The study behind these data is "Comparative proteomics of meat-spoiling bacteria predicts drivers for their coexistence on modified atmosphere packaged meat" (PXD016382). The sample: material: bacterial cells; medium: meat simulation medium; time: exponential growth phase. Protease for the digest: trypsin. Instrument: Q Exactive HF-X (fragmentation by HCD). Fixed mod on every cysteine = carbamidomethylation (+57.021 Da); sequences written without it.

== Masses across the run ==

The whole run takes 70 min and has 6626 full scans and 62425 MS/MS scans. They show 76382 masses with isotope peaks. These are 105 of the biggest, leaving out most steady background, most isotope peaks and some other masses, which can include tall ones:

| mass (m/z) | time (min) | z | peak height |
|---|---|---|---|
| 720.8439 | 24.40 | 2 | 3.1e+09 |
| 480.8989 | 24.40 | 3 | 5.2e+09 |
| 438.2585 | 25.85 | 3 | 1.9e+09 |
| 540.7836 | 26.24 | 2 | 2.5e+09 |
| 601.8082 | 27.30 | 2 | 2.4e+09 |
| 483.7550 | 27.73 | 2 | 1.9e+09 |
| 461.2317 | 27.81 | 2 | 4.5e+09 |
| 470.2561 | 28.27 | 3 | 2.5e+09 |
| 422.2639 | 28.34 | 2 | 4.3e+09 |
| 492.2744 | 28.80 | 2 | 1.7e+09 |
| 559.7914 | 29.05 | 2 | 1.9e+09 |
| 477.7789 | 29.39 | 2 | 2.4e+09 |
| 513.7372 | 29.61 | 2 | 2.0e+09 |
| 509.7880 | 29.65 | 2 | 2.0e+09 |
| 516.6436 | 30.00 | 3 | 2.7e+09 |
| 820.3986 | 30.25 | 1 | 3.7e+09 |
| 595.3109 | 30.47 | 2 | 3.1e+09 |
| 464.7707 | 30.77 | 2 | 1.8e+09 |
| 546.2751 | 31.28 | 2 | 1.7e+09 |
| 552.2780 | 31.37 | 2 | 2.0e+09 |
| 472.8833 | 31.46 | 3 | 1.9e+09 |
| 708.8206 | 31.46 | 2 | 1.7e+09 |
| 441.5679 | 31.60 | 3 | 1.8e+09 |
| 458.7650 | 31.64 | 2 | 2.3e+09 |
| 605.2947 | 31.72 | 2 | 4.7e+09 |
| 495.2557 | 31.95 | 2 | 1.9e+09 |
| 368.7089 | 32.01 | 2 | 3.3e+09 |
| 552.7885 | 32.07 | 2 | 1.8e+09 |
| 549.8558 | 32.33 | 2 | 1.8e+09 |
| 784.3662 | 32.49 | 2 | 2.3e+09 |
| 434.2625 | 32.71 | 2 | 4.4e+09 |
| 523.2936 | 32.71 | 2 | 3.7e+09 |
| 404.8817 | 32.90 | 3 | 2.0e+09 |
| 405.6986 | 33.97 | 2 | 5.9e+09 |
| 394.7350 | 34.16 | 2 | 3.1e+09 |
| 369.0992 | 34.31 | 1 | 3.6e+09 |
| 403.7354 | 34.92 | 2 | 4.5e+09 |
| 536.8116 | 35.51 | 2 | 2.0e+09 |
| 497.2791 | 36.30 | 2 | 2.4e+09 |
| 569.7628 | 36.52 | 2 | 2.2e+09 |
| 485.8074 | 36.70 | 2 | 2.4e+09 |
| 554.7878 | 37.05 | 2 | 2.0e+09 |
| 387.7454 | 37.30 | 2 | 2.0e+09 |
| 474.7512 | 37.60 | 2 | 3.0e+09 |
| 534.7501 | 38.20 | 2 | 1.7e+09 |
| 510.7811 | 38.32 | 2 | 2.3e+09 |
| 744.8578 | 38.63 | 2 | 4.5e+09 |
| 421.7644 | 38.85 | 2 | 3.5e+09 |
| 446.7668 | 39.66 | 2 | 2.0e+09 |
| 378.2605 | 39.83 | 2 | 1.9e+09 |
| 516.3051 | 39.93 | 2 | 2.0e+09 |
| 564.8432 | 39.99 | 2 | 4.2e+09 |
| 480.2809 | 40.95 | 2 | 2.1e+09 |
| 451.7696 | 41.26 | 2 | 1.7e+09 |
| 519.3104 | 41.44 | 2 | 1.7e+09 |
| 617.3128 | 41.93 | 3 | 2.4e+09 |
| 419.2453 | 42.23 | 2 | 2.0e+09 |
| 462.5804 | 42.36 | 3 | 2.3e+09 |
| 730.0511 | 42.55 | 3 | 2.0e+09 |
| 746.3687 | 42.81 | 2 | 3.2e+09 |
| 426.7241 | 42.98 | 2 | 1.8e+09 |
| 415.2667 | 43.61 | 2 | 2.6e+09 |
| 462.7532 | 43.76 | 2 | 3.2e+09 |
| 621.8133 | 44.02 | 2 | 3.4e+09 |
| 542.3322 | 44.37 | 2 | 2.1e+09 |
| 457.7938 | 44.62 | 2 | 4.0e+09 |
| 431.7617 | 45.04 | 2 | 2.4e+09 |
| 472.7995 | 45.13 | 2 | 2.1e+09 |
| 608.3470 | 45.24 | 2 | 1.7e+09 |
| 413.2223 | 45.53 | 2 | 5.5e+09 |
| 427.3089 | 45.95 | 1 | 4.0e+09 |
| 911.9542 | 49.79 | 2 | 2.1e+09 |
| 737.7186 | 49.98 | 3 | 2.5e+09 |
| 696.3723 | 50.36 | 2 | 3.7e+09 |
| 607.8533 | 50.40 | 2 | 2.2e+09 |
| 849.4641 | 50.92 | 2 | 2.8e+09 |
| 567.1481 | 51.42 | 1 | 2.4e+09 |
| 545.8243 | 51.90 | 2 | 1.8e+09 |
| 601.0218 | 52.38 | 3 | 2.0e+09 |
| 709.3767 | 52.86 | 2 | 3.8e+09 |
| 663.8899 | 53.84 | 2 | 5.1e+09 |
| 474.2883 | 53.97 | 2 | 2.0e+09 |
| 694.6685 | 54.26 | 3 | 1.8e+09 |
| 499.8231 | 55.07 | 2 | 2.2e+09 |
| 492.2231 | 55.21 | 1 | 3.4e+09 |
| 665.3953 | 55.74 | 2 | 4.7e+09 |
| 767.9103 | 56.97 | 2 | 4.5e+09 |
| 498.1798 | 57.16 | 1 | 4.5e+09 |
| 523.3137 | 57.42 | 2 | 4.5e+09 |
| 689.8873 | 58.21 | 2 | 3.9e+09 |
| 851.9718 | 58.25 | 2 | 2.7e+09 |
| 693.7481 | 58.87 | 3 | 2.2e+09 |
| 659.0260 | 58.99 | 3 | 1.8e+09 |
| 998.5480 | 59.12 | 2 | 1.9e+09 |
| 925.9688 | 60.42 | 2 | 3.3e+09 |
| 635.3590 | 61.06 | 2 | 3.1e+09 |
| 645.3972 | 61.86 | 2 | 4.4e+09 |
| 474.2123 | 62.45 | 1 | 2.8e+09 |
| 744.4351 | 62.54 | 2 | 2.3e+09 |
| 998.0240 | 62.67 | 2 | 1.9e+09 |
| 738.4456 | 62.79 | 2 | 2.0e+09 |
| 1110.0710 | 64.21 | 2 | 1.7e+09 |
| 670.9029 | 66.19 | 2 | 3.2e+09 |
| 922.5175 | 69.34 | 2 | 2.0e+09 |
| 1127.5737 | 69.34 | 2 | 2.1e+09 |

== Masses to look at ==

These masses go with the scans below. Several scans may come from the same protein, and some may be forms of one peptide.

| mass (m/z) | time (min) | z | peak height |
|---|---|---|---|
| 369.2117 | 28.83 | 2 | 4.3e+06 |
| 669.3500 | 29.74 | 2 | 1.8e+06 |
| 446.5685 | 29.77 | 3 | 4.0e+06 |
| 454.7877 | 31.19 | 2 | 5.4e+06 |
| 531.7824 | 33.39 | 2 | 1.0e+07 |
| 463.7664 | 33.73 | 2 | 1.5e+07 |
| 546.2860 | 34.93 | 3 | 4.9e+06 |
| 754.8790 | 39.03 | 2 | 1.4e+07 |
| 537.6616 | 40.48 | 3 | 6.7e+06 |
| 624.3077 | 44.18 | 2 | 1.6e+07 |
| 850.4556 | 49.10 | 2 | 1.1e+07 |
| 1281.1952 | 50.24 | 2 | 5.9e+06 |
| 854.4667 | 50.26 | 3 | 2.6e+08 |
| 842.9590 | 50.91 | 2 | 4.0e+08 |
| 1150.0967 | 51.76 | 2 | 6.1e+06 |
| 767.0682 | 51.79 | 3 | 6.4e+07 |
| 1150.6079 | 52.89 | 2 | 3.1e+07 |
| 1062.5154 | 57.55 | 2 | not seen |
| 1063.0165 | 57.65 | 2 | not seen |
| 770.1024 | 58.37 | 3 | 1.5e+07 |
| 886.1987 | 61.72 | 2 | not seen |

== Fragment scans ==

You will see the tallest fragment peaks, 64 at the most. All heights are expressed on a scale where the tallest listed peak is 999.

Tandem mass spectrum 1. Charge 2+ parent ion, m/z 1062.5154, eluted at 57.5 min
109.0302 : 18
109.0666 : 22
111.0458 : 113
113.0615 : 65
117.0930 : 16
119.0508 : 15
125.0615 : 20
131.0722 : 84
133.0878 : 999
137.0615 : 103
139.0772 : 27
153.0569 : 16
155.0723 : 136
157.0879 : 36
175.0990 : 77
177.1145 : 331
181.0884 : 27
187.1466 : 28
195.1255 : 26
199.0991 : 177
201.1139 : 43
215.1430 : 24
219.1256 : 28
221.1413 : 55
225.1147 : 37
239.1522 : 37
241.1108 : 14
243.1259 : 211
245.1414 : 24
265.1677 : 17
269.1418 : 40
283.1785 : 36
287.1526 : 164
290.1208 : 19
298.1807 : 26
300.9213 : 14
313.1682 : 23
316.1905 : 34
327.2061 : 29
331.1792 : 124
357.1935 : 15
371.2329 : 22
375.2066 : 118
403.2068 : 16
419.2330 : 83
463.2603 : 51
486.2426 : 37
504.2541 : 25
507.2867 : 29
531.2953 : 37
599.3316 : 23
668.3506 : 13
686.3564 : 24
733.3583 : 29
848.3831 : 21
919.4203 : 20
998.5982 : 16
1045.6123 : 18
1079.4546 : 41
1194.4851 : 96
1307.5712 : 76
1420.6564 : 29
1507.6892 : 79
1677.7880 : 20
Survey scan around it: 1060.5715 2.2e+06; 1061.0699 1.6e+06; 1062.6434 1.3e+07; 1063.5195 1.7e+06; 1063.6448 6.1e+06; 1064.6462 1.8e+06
Suggested sequence: TITMGISLLDCADSDGEVAR
ID confidence: high, 98%
Close rivals: n/a
Assignments: a2 (187.1466); b2 (215.1430); b3-H2O (298.1807); b3 (316.1905); b5-H2O (486.2426); b5 (504.2541); y5 (531.2953); b6-H2O (599.3316); b7-H2O (686.3564); y7 (733.3583); y8 (848.3831); y9 (919.4203); y10 (1079.4546); y11 (1194.4851); y12 (1307.5712); y13 (1420.6564); y14 (1507.6892); y16 (1677.7880)

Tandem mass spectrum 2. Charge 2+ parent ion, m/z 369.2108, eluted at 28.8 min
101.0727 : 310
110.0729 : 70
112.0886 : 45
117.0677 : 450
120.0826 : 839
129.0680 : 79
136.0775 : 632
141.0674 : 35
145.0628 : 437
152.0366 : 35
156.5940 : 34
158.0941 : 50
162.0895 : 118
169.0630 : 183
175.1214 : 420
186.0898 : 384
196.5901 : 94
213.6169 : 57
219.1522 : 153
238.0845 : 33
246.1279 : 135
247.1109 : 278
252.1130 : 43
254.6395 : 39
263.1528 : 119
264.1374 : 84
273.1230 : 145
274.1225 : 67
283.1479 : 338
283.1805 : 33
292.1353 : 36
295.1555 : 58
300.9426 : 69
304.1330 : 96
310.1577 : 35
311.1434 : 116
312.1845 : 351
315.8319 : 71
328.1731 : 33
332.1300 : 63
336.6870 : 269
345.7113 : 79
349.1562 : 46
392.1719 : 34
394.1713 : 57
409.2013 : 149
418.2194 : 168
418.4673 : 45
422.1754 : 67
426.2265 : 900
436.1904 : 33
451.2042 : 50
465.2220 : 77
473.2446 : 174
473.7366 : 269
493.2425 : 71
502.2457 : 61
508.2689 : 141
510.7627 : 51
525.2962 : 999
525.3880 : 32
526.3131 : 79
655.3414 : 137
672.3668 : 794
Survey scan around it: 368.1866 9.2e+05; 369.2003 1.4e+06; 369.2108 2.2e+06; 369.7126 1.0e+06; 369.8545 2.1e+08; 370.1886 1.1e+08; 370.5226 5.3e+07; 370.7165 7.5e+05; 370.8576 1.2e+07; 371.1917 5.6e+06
Suggested sequence: no peptide assigned

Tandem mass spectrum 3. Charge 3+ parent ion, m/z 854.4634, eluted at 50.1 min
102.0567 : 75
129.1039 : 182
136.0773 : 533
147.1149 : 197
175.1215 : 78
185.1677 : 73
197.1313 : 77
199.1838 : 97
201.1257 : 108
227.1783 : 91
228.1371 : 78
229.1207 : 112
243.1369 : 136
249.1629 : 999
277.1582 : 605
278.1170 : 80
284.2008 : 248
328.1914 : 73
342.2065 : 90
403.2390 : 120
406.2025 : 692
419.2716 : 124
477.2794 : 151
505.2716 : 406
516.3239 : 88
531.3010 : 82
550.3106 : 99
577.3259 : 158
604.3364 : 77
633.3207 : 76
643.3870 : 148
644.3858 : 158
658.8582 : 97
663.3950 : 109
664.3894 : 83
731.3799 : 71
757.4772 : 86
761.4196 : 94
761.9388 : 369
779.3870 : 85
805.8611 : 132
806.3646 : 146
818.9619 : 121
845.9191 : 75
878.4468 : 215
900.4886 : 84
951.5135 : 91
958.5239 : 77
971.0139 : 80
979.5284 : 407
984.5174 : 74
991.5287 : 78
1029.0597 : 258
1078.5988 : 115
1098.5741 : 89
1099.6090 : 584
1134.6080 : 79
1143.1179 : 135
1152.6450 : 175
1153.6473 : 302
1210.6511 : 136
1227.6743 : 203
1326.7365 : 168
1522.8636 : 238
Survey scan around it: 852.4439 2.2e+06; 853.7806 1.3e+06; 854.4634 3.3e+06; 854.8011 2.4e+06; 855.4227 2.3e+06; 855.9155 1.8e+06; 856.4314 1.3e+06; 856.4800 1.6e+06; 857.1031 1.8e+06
Suggested sequence: YIEVVGTYNPVVQPAAVKVEEEK
ID confidence: high, 99%
Close rivals: n/a
Assignments: E immonium (102.0567); y1-H2O (129.1039); Y immonium (136.0773); y1 (147.1149); internal-PV (197.1313); internal-EV-CO (201.1257); internal-VQ (228.1371); internal-EV (229.1207); internal-IE (243.1369); a2 (249.1629); b2 (277.1582); internal-YN (278.1170); internal-EVV (328.1914); internal-IEV (342.2065); b3 (406.2025); a4 (477.2794); b4 (505.2716); y10++ (550.3106); b5 (604.3364); y5 (633.3207); y6 (761.4196); y14++ (761.9388); y15++ (818.9619); y16++ (900.4886); y18-NH3++ (971.0139); y18++ (979.5284); y19++ (1029.0597); y20++ (1078.5988); y10 (1099.6090); b21-H2O++ (1134.6080); y21++ (1143.1179); y11-NH3 (1210.6511); y11 (1227.6743); y12 (1326.7365); y14 (1522.8636)

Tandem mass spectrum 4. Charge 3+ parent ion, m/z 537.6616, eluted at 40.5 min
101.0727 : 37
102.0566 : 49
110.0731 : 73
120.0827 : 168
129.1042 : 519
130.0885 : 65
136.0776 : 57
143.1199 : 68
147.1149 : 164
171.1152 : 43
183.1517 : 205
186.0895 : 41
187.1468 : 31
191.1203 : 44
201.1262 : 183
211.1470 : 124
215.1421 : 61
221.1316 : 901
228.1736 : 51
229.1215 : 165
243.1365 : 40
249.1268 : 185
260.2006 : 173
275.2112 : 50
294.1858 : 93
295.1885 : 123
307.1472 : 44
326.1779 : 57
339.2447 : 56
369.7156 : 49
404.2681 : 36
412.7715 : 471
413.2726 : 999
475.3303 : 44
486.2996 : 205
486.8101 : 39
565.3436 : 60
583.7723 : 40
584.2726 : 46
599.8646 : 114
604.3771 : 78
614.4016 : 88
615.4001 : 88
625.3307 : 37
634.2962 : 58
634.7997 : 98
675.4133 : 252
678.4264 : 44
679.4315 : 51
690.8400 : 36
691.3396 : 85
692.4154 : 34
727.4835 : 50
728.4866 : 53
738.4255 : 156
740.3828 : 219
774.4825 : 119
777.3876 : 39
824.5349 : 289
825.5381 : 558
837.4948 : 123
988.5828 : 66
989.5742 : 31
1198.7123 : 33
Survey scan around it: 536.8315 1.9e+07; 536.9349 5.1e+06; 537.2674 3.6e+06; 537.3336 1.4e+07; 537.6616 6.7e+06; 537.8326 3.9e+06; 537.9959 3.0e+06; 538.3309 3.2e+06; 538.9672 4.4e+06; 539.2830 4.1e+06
Suggested sequence: VKGQPLDVVAETVKK
ID confidence: high, 99%
Close rivals: n/a
Assignments: Q immonium (101.0727); E immonium (102.0566); y1-H2O (129.1042); y1-NH3 (130.0885); y1 (147.1149); b2-NH3 (211.1470); b2 (228.1736); y2 (275.2112); b7++ (369.7156); y4 (475.3303); y11++ (599.8646); y5 (604.3771); y6 (675.4133); b7 (738.4255); y7 (774.4825); b8 (837.4948); y9 (988.5828); y11 (1198.7123)

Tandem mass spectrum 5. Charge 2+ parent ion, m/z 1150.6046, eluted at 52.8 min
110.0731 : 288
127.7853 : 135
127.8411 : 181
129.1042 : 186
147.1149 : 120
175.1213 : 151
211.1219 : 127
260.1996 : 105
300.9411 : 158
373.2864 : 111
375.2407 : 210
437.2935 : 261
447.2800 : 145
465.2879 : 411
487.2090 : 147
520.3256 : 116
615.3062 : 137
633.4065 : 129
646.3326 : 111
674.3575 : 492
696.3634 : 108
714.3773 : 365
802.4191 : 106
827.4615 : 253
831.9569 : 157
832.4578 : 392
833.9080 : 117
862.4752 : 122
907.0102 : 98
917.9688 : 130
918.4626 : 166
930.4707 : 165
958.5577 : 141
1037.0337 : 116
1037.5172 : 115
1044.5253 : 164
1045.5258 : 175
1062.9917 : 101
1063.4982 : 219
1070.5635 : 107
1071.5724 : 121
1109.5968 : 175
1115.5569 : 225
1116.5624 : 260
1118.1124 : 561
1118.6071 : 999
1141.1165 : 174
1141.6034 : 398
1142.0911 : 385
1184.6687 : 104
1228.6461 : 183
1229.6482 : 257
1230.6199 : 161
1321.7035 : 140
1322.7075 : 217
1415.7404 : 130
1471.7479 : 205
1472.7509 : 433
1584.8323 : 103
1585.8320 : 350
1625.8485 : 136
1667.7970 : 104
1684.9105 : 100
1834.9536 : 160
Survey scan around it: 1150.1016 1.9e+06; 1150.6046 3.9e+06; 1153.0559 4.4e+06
Suggested sequence: VEEEKVLGWLANGAQPSDTVR with an M+2 precursor
ID confidence: fairly high, 90%
Close rivals: VEEEKVLGWLAN[Deamidated]GAQPSDTVR with an M+1 precursor (very low, 10%)
Assignments under the best match: y1 (175.1213); y3 (375.2407); b4 (487.2090); b5 (615.3062); y6 (674.3575); b6-H2O (696.3634); b6 (714.3773); y7 (802.4191); b7 (827.4615); y9 (930.4707); y10 (1044.5253); y10 M+1 (1045.5258); b9 (1070.5635); b9 M+1 (1071.5724); y11 (1115.5569); y11 M+1 (1116.5624); y12 (1228.6461); y12 M+1 (1229.6482); y14 (1471.7479); y14 M+1 (1472.7509); y15 (1584.8323); y15 M+1 (1585.8320)

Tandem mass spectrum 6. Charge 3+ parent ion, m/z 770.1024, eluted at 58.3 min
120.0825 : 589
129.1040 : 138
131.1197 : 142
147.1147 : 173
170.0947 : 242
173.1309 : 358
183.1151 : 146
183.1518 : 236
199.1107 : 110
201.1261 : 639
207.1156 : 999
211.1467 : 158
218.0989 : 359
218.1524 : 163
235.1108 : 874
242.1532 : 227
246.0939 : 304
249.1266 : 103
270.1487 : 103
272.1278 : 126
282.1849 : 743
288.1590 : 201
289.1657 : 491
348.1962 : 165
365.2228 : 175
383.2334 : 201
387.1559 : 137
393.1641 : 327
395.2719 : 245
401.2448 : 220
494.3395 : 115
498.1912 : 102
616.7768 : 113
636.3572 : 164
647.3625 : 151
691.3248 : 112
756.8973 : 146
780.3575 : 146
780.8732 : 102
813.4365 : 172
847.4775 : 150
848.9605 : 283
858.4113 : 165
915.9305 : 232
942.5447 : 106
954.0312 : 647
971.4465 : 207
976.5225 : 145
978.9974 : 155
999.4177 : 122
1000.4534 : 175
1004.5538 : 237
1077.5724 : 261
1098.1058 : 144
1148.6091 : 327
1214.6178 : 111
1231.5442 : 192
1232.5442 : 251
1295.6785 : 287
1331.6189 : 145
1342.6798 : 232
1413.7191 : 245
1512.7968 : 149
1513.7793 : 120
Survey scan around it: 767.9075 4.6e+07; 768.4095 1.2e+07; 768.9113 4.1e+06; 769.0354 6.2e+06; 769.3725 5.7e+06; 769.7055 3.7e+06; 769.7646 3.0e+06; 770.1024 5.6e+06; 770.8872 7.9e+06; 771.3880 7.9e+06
Suggested sequence: ISVTPIAIVAGASADKDYVAFAK with an M+1 precursor
ID confidence: high, 99%
Close rivals: n/a
Assignments: F immonium (120.0825); y1-H2O (129.1040); y1 (147.1147); a2 (173.1309); y3++ (183.1151); b2 (201.1261); y2 (218.1524); internal-SVT-H2O (270.1487); b3-H2O (282.1849); internal-SVT (288.1590); y3-NH3 (348.1962); y3 (365.2228); b4-H2O (383.2334); internal-PIAI (395.2719); b4 (401.2448); internal-PIAIV (494.3395); y15++ (756.8973); y16++ (813.4365); y17++ (848.9605); y19++ (954.0312); y20++ (1004.5538); y11 (1214.6178); y13 (1342.6798); y14 (1413.7191); y15 (1512.7968)

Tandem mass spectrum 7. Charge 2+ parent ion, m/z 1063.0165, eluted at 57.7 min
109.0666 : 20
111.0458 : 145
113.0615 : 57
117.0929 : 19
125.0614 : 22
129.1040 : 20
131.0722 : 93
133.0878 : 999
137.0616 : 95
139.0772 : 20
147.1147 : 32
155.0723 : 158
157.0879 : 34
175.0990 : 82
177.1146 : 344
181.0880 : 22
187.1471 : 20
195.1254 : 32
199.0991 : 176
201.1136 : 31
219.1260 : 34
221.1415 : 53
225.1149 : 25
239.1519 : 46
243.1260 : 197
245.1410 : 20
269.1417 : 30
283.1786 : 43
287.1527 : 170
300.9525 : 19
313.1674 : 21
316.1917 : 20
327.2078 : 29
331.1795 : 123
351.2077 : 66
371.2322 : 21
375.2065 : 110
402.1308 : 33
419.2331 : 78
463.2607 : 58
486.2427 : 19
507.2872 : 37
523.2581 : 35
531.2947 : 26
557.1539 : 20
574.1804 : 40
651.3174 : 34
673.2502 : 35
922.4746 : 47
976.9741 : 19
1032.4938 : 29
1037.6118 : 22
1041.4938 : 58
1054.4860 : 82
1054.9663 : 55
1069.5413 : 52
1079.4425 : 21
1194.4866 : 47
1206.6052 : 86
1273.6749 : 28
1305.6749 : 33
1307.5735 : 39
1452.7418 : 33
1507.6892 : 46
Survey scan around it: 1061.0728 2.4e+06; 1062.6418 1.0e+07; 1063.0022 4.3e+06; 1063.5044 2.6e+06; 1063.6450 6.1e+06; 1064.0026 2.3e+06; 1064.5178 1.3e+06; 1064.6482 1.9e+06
Suggested sequence: TITMGISLLDCADSDGEVAR with an M+1 precursor
ID confidence: medium, 80%
Close rivals: n/a
Assignments: a2 (187.1471); b3 (316.1917); b5-H2O (486.2427); y5 (531.2947); y11 (1194.4866); y12 (1307.5735); y14 (1507.6892)

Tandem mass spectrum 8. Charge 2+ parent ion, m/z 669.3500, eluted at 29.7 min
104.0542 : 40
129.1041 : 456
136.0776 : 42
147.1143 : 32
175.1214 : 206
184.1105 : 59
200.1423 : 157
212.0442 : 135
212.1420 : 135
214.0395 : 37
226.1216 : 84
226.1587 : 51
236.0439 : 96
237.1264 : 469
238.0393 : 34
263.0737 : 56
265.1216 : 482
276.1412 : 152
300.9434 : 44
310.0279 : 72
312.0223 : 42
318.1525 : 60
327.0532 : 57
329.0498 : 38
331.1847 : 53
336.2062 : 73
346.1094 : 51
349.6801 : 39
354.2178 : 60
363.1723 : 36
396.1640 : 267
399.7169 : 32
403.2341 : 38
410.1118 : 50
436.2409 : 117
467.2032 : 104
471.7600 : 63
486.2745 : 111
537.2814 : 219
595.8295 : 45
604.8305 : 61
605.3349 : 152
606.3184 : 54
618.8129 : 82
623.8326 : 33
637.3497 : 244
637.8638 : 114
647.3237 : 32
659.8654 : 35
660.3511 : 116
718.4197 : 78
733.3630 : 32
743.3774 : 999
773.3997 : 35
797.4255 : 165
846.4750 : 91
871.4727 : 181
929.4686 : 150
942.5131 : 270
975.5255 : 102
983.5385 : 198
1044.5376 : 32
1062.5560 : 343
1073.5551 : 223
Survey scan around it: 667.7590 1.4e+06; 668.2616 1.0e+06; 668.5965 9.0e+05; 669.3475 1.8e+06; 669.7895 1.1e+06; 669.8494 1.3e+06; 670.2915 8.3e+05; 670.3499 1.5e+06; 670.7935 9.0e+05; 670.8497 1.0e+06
Suggested sequence: M[Oxidation]KSEQISETIR
ID confidence: high, 99%
Close rivals: n/a
Assignments: M immonium (104.0542); y1 (175.1214); b2-CH4SO (212.1420); b2 (276.1412); b3 (363.1723); y10++ (595.8295); y5 (605.3349); p-CH4SO++ (637.3497); p-H2O++ (660.3511); y6 (718.4197); b6 (733.3630); y7 (846.4750); y8 (975.5255); y9-H2O (1044.5376); y9 (1062.5560)

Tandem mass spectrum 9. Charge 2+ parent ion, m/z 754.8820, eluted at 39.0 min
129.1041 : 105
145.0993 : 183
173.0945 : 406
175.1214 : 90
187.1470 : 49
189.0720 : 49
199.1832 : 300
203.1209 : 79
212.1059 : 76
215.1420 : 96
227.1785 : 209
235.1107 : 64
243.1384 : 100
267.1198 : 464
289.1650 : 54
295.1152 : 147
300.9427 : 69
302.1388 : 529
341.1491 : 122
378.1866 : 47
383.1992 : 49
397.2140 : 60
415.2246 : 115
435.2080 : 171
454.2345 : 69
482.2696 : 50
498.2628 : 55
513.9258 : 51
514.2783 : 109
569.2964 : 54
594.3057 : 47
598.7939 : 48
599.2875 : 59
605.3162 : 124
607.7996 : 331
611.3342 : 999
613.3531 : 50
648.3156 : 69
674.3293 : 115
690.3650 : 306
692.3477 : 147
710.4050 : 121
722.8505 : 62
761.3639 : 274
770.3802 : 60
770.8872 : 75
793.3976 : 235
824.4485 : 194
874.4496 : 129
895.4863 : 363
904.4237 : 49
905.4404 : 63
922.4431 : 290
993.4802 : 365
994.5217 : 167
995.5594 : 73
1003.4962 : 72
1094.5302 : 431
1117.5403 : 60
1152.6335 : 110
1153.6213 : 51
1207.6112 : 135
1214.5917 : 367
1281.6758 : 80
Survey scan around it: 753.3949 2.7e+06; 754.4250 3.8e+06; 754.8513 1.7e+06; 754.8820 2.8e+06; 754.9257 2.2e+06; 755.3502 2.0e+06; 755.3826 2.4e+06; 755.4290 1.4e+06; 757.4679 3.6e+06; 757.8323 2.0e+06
Suggested sequence: TAELTAETSGLGCAK
ID confidence: fairly high, 90%
Close rivals: n/a
Assignments: y1-H2O (129.1041); a2 (145.0993); b2 (173.0945); b3 (302.1388); y3 (378.1866); b4-H2O (397.2140); b4 (415.2246); y4 (435.2080); b5-H2O (498.2628); b6-H2O (569.2964); y6 (605.3162); y7 (692.3477); y8 (793.3976); y9 (922.4431); y10 (993.4802); y11 (1094.5302); y12 (1207.6112)
Looks chimeric with: ILEGTVANVPPQGGR (2+), giving y1 (175.1214); b2 (227.1785); y3 (289.1650); y5 (514.2783); y6 (611.3342); y7 (710.4050); y8 (824.4485); y9 (895.4863); y12 (1152.6335); y13 (1281.6758)

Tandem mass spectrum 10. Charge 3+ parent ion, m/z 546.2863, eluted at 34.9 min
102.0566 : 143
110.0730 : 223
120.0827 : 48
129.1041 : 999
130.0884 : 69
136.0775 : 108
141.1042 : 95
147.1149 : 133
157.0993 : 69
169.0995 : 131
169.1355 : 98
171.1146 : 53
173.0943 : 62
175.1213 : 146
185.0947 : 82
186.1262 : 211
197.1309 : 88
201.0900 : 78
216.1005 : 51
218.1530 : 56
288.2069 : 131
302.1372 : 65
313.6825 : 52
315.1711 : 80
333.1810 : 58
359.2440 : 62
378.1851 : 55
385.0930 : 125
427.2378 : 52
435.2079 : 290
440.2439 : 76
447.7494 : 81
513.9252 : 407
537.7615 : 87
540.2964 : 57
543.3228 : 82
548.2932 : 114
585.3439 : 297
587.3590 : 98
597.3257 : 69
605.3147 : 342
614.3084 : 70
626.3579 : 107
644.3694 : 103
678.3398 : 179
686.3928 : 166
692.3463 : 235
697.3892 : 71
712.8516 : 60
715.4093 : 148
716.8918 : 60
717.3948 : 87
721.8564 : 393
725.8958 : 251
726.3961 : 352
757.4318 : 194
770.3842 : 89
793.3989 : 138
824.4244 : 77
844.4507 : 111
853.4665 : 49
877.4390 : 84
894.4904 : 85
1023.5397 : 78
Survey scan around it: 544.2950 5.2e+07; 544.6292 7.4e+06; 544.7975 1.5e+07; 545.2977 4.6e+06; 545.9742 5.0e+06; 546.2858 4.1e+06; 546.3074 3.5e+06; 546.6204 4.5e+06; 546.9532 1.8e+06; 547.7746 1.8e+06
Relative to scan 9, this peptide measures about 128.09 Da heavier. Shared peaks include that scan's y3, y4, y6, y7 and y8. Shifted by that mass: scan 9's b4 to 543.3228 (b5 here).
Suggested sequence: KTAELTAETSGLGCAK
ID confidence: high, 99%
Close rivals: n/a
Assignments: E immonium (102.0566); y1-H2O (129.1041); y1-NH3 (130.0884); y1 (147.1149); y2 (218.1530); internal-TAE (302.1372); b6-H2O++ (313.6825); internal-SGLG (315.1711); y3 (378.1851); y4 (435.2079); b5 (543.3228); y5 (548.2932); y6 (605.3147); b6-H2O (626.3579); b6 (644.3694); y7 (692.3463); b7 (715.4093); y8 (793.3989); b8 (844.4507)
Looks chimeric with: GKGSLGIEHATPEAIR (3+), giving y1 (175.1213); b2 (186.1262); y2 (288.2069); y3 (359.2440); y5 (585.3439); y6 (686.3928); y7 (757.4318); y8 (894.4904); y9 (1023.5397)

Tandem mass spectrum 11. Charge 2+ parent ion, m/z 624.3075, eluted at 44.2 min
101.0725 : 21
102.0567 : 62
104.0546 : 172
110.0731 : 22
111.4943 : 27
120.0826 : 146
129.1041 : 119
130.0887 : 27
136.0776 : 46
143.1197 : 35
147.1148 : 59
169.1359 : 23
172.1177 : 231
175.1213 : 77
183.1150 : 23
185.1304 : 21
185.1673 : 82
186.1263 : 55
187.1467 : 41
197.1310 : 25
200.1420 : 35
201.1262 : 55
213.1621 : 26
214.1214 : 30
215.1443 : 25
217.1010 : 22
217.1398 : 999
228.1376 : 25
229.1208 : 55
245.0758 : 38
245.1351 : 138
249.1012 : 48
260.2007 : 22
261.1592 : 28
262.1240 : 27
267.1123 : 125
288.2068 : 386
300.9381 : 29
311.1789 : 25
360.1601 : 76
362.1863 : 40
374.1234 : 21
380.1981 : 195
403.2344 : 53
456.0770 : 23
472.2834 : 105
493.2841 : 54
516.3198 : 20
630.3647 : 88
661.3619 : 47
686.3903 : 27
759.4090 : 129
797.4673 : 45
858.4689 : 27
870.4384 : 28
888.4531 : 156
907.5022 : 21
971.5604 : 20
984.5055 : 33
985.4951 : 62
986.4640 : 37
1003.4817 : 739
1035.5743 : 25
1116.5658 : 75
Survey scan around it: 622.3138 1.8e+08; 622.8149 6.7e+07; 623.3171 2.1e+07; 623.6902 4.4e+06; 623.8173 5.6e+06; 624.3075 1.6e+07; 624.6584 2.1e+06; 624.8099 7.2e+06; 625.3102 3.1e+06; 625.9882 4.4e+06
Suggested sequence: MIDEENLDIR
ID confidence: high, 99%
Close rivals: n/a
Assignments: E immonium (102.0567); M immonium (104.0546); y1 (175.1213); internal-NL-CO (200.1420); internal-ID-CO (201.1262); a2 (217.1398); internal-NL (228.1376); internal-ID (229.1208); b2 (245.1351); y2 (288.2068); b3 (360.1601); internal-DEE (374.1234); y3 (403.2344); y4 (516.3198); y5 (630.3647); y6 (759.4090); y7-H2O (870.4384); y7 (888.4531); y8-NH3 (986.4640); y8 (1003.4817); y9 (1116.5658)

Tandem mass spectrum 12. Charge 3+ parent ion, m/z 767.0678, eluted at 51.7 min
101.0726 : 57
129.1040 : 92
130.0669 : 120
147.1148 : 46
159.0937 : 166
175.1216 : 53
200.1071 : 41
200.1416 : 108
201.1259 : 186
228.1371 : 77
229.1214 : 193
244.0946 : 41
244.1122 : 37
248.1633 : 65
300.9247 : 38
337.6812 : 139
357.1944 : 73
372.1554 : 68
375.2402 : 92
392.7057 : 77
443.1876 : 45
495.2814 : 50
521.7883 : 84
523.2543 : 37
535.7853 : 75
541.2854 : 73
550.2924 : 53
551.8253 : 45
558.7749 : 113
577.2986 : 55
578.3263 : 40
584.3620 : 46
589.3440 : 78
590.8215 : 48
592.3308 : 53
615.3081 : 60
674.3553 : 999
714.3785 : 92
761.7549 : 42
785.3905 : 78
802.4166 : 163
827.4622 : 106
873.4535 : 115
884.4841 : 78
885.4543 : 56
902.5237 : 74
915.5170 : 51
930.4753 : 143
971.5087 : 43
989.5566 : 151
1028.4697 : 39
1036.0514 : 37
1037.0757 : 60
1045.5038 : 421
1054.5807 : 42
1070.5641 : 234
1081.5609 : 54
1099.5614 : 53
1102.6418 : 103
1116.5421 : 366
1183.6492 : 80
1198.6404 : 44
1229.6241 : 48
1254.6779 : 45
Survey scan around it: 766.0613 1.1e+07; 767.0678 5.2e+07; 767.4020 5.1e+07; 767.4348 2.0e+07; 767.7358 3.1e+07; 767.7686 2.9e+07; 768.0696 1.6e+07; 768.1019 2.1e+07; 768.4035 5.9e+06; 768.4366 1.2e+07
Suggested sequence: VEEEKVLGWLAN[Deamidated]GAQPSDTVR
ID confidence: high, 99%
Close rivals: n/a
Assignments: Q immonium (101.0726); W immonium (159.0937); y1 (175.1216); internal-AQ (200.1071); a2 (201.1259); b2 (229.1214); internal-AN[Deamidated]G (244.0946); internal-GW (244.1122); y6++ (337.6812); internal-LGW (357.1944); internal-N[Deamidated]GAQ (372.1554); y3 (375.2402); y7-H2O++ (392.7057); y10++ (523.2543); b9++ (535.7853); y11++ (558.7749); y5 (577.2986); b10++ (592.3308); b5 (615.3081); y6 (674.3553); b6 (714.3785); y7-NH3 (785.3905); y7 (802.4166); b7 (827.4622); y8 (873.4535); b8 (884.4841); y9 (930.4753); y18++ (971.5087); y10-NH3 (1028.4697); y10 (1045.5038); b9 (1070.5641); y11 (1116.5421); b10 (1183.6492); y12 (1229.6241); b11 (1254.6779)

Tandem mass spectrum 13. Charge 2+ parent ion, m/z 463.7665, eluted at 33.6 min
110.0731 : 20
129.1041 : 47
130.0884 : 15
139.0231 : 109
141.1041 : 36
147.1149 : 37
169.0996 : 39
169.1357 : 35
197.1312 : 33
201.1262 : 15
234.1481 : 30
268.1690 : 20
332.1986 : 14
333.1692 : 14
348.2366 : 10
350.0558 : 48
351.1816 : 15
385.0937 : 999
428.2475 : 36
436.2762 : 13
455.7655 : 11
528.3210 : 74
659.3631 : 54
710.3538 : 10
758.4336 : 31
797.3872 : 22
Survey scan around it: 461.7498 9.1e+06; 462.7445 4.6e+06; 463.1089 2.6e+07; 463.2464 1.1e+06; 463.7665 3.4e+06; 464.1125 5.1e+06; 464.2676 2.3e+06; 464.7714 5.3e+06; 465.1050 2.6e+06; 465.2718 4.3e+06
Suggested sequence: APVMPVNAK
ID confidence: high, 99%
Close rivals: n/a
Assignments: y1-H2O (129.1041); y1-NH3 (130.0884); a2 (141.1041); y1 (147.1149); b2 (169.0996); y2-NH3 (201.1262); b3 (268.1690); y3 (332.1986); y8++ (428.2475); y5 (528.3210); y6 (659.3631); y7 (758.4336)

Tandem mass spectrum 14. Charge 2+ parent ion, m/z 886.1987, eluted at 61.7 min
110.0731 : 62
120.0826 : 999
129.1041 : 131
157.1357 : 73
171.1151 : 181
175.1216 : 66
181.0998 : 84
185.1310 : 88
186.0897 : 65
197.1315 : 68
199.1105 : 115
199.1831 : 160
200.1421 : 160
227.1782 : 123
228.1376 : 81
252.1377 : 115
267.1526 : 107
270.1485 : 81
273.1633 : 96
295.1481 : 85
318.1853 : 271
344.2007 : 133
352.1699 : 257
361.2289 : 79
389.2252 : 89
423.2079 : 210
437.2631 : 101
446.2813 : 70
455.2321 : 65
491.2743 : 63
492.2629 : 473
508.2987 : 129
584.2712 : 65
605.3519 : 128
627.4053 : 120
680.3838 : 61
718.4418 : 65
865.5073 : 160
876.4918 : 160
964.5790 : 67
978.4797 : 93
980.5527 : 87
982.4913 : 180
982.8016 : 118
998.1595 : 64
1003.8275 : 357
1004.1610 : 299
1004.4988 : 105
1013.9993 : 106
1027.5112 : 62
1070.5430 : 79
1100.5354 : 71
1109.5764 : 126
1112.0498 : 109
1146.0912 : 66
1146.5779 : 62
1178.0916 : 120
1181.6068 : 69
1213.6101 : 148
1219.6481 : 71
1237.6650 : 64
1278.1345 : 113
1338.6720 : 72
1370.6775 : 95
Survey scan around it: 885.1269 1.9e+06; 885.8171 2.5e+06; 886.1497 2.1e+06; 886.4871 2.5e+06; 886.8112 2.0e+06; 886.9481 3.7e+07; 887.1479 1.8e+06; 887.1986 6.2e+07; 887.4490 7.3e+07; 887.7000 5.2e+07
Suggested sequence: no reliable match

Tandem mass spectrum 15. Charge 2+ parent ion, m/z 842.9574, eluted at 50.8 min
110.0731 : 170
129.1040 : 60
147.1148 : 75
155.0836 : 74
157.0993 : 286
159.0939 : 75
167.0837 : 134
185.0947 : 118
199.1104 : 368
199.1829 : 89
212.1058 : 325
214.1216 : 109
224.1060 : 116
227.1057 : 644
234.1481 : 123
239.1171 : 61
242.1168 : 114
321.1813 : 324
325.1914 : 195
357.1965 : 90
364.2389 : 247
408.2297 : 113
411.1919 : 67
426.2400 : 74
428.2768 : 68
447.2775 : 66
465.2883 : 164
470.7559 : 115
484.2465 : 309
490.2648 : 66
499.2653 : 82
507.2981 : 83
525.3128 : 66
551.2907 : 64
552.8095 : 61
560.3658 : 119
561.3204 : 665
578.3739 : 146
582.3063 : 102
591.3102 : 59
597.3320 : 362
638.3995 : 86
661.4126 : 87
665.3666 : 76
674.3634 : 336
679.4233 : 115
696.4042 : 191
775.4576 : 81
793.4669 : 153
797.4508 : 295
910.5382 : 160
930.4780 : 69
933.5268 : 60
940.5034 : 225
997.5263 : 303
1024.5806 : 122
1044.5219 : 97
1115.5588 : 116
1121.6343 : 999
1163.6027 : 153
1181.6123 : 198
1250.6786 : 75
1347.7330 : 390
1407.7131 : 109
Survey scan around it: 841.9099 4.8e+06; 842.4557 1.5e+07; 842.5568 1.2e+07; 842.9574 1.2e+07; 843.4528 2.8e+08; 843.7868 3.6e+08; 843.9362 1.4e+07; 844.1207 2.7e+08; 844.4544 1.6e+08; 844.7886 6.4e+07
Suggested sequence: VLGWLANGAQPSDTVR with an M+1 precursor
ID confidence: low, 60%
Close rivals: n/a
Assignments: W immonium (159.0939); y4 (490.2648); y9 (930.4780); y10 (1044.5219); y11 (1115.5588)

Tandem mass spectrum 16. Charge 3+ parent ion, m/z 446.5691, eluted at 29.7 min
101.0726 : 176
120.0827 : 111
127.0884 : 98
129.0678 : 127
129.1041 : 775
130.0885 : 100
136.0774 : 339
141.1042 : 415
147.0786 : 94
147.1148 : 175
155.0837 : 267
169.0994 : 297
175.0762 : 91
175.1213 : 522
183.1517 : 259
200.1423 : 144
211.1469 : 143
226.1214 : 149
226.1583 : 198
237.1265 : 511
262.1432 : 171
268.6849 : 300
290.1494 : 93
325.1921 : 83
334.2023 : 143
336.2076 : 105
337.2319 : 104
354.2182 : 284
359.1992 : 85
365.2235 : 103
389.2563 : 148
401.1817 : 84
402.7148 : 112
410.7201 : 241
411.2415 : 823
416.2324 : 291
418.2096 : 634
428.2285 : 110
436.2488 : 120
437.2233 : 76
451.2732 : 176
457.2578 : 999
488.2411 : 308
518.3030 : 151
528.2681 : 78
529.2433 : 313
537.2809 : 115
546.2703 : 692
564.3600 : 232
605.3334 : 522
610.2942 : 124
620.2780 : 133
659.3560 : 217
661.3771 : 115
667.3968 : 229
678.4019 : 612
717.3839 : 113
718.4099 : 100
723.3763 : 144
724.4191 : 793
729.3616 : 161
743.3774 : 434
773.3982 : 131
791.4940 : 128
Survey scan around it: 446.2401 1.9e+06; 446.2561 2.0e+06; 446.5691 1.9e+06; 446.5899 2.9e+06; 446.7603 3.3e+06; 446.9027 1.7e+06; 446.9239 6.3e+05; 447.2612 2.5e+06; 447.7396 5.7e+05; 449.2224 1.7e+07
Suggested sequence: M[Oxidation]KSEQISETIR
ID confidence: fairly high, 90%
Close rivals: n/a
Assignments: Q immonium (101.0726); y1 (175.1213); y3 (389.2563); y4 (518.3030); y5 (605.3334); b5 (620.2780)

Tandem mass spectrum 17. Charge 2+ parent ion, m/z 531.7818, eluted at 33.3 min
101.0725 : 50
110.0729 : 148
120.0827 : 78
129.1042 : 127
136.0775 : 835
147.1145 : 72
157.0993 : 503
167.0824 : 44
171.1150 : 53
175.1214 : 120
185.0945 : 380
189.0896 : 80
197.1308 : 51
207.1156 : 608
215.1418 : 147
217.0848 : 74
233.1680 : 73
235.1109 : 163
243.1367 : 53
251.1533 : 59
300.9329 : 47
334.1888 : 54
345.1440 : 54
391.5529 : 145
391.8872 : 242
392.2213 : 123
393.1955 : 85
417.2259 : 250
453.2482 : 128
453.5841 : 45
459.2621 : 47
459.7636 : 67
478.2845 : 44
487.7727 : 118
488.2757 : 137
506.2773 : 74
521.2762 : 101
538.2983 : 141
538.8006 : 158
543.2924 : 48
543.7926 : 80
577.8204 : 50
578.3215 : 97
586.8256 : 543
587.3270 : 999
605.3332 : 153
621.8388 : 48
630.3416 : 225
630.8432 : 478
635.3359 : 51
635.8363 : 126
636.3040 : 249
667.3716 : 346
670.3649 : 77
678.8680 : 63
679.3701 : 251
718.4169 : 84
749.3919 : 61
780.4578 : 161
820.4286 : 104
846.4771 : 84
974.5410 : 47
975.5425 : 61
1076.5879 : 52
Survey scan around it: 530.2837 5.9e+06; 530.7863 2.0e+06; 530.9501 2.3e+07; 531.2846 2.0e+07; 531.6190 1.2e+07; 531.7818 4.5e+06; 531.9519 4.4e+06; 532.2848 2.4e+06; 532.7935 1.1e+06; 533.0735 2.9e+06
Compared with scan 8, the neutral mass is about 275.14 Da lighter. Shared peaks include that scan's y1, y5, y6 and y7.
Suggested sequence: SEQISETIR
ID confidence: fairly high, 90%
Close rivals: n/a
Assignments: Q immonium (101.0725); y1 (175.1214); a2 (189.0896); b2 (217.0848); b3 (345.1440); y5-H2O (587.3270); y5 (605.3332); y6 (718.4169); y7 (846.4771)
Looks chimeric with: YAPSPTGHLHIGNAR (3+), giving b2 (235.1109); y4 (417.2259); y6 (667.3716); y7 (780.4578); y9 (974.5410)

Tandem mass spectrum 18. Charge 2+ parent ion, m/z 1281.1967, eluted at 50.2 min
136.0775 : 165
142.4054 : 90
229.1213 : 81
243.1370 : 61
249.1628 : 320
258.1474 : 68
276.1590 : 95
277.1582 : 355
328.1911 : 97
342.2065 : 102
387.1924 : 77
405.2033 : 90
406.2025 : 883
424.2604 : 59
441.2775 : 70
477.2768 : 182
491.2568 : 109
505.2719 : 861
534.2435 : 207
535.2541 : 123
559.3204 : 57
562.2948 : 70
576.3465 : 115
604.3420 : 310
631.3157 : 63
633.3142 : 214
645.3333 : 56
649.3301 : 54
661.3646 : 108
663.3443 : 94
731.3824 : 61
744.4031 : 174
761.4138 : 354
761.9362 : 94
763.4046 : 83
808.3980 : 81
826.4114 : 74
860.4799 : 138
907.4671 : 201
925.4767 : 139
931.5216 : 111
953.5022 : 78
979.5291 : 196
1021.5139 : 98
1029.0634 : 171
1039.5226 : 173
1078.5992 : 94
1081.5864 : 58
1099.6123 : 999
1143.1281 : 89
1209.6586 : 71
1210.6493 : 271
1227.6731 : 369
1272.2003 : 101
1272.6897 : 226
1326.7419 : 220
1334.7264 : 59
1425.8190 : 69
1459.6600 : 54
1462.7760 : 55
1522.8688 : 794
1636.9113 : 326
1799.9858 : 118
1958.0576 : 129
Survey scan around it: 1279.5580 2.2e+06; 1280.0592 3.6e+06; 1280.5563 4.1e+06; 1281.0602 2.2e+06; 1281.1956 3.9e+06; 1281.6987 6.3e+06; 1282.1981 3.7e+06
The same neutral mass as scan 3, in a different charge state and at about the same time. The peaks in common include scan 3's y11, y12, y14, y14++, y18++, y19++, y20++ and y21++.
Suggested sequence: YIEVVGTYNPVVQPAAVKVEEEK
ID confidence: high, 99%
Close rivals: n/a
Assignments: Y immonium (136.0775); internal-EV (229.1213); internal-IE (243.1370); a2 (249.1628); y2-H2O (258.1474); y2 (276.1590); b2 (277.1582); internal-EVV (328.1911); internal-IEV (342.2065); y3-H2O (387.1924); y3 (405.2033); b3 (406.2025); internal-PVVQ (424.2604); internal-IEVV (441.2775); a4 (477.2768); b4 (505.2719); y4 (534.2435); a5 (576.3465); b5 (604.3420); y5 (633.3142); b6 (661.3646); b7-H2O (744.4031); y6 (761.4138); y14++ (761.9362); y7 (860.4799); b8-H2O (907.4671); b8 (925.4767); y8 (931.5216); y18++ (979.5291); b9-H2O (1021.5139); y19++ (1029.0634); b9 (1039.5226); y20++ (1078.5992); y10 (1099.6123); y21++ (1143.1281); y11-H2O (1209.6586); y11-NH3 (1210.6493); y11 (1227.6731); p-H2O++ (1272.2003); p-NH3++ (1272.6897); y12 (1326.7419); b12 (1334.7264); y13 (1425.8190); b13 (1462.7760); y14 (1522.8688); y15 (1636.9113); y16 (1799.9858); y18 (1958.0576)

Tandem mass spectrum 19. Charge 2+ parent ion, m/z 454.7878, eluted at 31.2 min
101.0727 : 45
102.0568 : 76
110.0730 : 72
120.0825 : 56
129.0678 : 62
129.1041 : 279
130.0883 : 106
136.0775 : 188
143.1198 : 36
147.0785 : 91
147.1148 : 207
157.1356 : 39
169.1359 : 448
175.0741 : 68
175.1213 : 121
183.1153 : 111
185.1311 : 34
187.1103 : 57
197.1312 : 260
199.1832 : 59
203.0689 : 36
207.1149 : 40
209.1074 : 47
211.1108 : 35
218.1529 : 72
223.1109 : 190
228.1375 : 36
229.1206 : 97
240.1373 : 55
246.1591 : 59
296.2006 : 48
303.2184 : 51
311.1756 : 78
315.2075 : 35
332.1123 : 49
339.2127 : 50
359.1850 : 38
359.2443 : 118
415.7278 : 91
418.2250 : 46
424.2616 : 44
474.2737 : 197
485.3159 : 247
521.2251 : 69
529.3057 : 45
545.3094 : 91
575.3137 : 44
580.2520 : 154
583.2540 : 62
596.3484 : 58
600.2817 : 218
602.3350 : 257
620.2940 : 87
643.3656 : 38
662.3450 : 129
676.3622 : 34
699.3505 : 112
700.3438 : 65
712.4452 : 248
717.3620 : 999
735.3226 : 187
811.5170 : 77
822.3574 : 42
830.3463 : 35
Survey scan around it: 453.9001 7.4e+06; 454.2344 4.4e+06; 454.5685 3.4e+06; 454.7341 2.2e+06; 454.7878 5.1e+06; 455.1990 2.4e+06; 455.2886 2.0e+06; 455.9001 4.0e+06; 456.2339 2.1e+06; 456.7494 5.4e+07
Suggested sequence: PVVQPAAVK
ID confidence: high, 98%
Close rivals: n/a
Assignments: Q immonium (101.0727); y1-H2O (129.1041); y1-NH3 (130.0883); y1 (147.1148); a2 (169.1359); b2 (197.1312); internal-PAA (240.1373); b3 (296.2006); b4 (424.2616); y5 (485.3159); y6-NH3 (596.3484); y7 (712.4452); y8 (811.5170)

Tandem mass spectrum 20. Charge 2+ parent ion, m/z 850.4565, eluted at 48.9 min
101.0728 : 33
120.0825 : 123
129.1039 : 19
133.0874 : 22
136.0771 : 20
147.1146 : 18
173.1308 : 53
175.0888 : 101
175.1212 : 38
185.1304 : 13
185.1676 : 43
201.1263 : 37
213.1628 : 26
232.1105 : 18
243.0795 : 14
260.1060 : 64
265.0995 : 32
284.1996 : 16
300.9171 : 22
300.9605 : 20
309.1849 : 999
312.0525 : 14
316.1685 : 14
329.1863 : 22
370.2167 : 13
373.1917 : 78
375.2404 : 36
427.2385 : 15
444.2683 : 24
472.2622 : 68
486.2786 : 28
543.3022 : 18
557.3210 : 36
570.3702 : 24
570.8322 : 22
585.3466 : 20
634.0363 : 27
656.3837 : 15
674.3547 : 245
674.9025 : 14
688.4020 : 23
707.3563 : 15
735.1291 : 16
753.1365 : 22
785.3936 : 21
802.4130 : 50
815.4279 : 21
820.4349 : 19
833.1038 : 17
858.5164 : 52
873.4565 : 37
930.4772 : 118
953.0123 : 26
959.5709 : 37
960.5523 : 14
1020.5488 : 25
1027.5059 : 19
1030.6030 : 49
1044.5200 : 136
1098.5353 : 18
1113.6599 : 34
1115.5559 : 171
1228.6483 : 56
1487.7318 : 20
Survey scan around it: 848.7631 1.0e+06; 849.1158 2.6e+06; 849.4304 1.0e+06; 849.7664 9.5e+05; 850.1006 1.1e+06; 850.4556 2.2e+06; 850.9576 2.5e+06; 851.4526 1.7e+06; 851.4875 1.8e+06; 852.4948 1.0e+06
Against scan 12, the neutral mass is about 599.28 Da lighter. Recurring here: that scan's y1, y3, y6, y7, y8 and y9.
Suggested sequence: VLGW[Oxidation]LANGAQPSDTVR
ID confidence: medium, 75%
Close rivals: n/a
Assignments: Q immonium (101.0728); y1 (175.1212); a2 (185.1676); b2 (213.1628); internal-LGW[Oxidation] (373.1917); y3 (375.2404); a4 (444.2683); b4 (472.2622); internal-LGW[Oxidation]L (486.2786); b5 (585.3466); b6 (656.3837); y6 (674.3547); y13-NH3++ (707.3563); y7-NH3 (785.3936); y7 (802.4130); y8 (873.4565); y9 (930.4772); y10 (1044.5200); y11-NH3 (1098.5353); y11 (1115.5559); y12 (1228.6483); y14 (1487.7318)

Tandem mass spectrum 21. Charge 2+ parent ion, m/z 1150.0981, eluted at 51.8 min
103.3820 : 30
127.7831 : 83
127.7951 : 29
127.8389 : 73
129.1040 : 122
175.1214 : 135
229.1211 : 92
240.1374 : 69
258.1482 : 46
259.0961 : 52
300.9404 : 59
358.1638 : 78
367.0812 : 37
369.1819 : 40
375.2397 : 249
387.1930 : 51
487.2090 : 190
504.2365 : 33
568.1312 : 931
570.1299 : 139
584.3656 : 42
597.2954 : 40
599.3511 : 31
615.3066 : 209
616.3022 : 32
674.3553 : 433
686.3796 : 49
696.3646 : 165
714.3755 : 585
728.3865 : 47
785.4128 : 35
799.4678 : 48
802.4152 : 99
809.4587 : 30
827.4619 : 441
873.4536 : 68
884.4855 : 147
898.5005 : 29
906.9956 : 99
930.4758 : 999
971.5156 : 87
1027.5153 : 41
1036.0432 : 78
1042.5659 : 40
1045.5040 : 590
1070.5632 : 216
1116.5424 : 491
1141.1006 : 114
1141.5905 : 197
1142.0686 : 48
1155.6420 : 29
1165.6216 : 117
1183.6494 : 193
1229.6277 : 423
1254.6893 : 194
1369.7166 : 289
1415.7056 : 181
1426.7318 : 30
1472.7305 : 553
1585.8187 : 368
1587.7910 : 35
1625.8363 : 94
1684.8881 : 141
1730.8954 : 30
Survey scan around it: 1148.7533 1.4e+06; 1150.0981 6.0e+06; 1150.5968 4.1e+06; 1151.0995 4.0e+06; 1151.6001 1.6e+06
The same neutral mass as scan 12, in a different charge state and at about the same time. The peaks in common include scan 12's y6, y7, y8, y9, y10, y11, y12 and y18++.
Suggested sequence: VEEEKVLGWLAN[Deamidated]GAQPSDTVR
ID confidence: high, 99%
Close rivals: n/a
Assignments: y1 (175.1214); b2 (229.1211); internal-EK-H2O (240.1374); internal-EK (258.1482); internal-EE (259.0961); b3 (358.1638); internal-EEK-H2O (369.1819); y3 (375.2397); internal-EEK (387.1930); b4 (487.2090); b5-H2O (597.2954); b5 (615.3066); y6 (674.3553); a6 (686.3796); b6-H2O (696.3646); b6 (714.3755); a7 (799.4678); y7 (802.4152); b7 (827.4619); y8 (873.4536); b8 (884.4855); y17++ (906.9956); y9 (930.4758); y18++ (971.5156); y19++ (1036.0432); a9 (1042.5659); y10 (1045.5040); b9 (1070.5632); y11 (1116.5424); p-H2O++ (1141.1006); p-NH3++ (1141.5905); b10 (1183.6494); y12 (1229.6277); b11 (1254.6893); b12 (1369.7166); y13 (1415.7056); b13 (1426.7318); y14 (1472.7305); y15 (1585.8187); b15 (1625.8363); y16 (1684.8881)

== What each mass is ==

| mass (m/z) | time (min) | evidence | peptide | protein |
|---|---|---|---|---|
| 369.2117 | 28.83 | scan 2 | not assigned | - |
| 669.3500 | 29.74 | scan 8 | M[Oxidation]KSEQISETIR | UPF0210 protein RAK27_07590 (A0AAW9K5K6) |
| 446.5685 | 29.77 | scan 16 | M[Oxidation]KSEQISETIR | UPF0210 protein RAK27_07590 (A0AAW9K5K6) |
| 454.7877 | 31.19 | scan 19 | PVVQPAAVK | rpsP |
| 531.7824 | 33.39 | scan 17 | SEQISETIR | UPF0210 protein RAK27_07590 (A0AAW9K5K6) |
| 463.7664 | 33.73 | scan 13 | APVMPVNAK | UPF0210 protein RAK27_07590 (A0AAW9K5K6) |
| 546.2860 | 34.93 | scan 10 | KTAELTAETSGLGCAK | UPF0210 protein RAK27_07590 (A0AAW9K5K6) |
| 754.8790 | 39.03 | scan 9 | TAELTAETSGLGCAK | UPF0210 protein RAK27_07590 (A0AAW9K5K6) |
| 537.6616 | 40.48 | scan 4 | VKGQPLDVVAETVKK | UPF0210 protein RAK27_07590 (A0AAW9K5K6) |
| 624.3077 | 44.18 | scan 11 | MIDEENLDIR | UPF0210 protein RAK27_07590 (A0AAW9K5K6) |
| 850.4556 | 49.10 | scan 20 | VLGW[Oxidation]LANGAQPSDTVR (uncertain) | rpsP, if the peptide is right |
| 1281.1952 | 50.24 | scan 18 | YIEVVGTYNPVVQPAAVKVEEEK | rpsP |
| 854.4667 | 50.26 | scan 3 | YIEVVGTYNPVVQPAAVKVEEEK | rpsP |
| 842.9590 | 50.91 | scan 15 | VLGWLANGAQPSDTVR with an M+1 precursor (uncertain) | rpsP, if the peptide is right |
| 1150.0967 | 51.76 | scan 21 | VEEEKVLGWLAN[Deamidated]GAQPSDTVR | rpsP |
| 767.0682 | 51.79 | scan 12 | VEEEKVLGWLAN[Deamidated]GAQPSDTVR | rpsP |
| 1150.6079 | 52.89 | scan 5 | VEEEKVLGWLANGAQPSDTVR with an M+2 precursor | rpsP |
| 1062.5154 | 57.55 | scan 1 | TITMGISLLDCADSDGEVAR | UPF0210 protein RAK27_07590 (A0AAW9K5K6) |
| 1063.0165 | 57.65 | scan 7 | TITMGISLLDCADSDGEVAR with an M+1 precursor (uncertain) | UPF0210 protein RAK27_07590 (A0AAW9K5K6), if the peptide is right |
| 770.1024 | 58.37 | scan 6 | ISVTPIAIVAGASADKDYVAFAK with an M+1 precursor | UPF0210 protein RAK27_07590 (A0AAW9K5K6) |
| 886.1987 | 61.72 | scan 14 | not assigned | - |

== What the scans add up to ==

- Scans 1, 4, 6, 8, 9, 10, 11, 13, 16 and 17: 9 peptides of UPF0210 protein RAK27_07590 (RAK27_07590, A0AAW9K5K6). These scans cover residues 1-41, 75-97, 170-185, 230-244 and 422-430 of its 451 residues. Scan 7 may belong here too.
- Scans 3, 5, 12, 18, 19 and 21: 3 peptides of Small ribosomal subunit protein bS16 (rpsP, A0AAW9K9C2). These scans cover residues 33-71 of its 90 residues. Scans 15 and 20 may belong here too.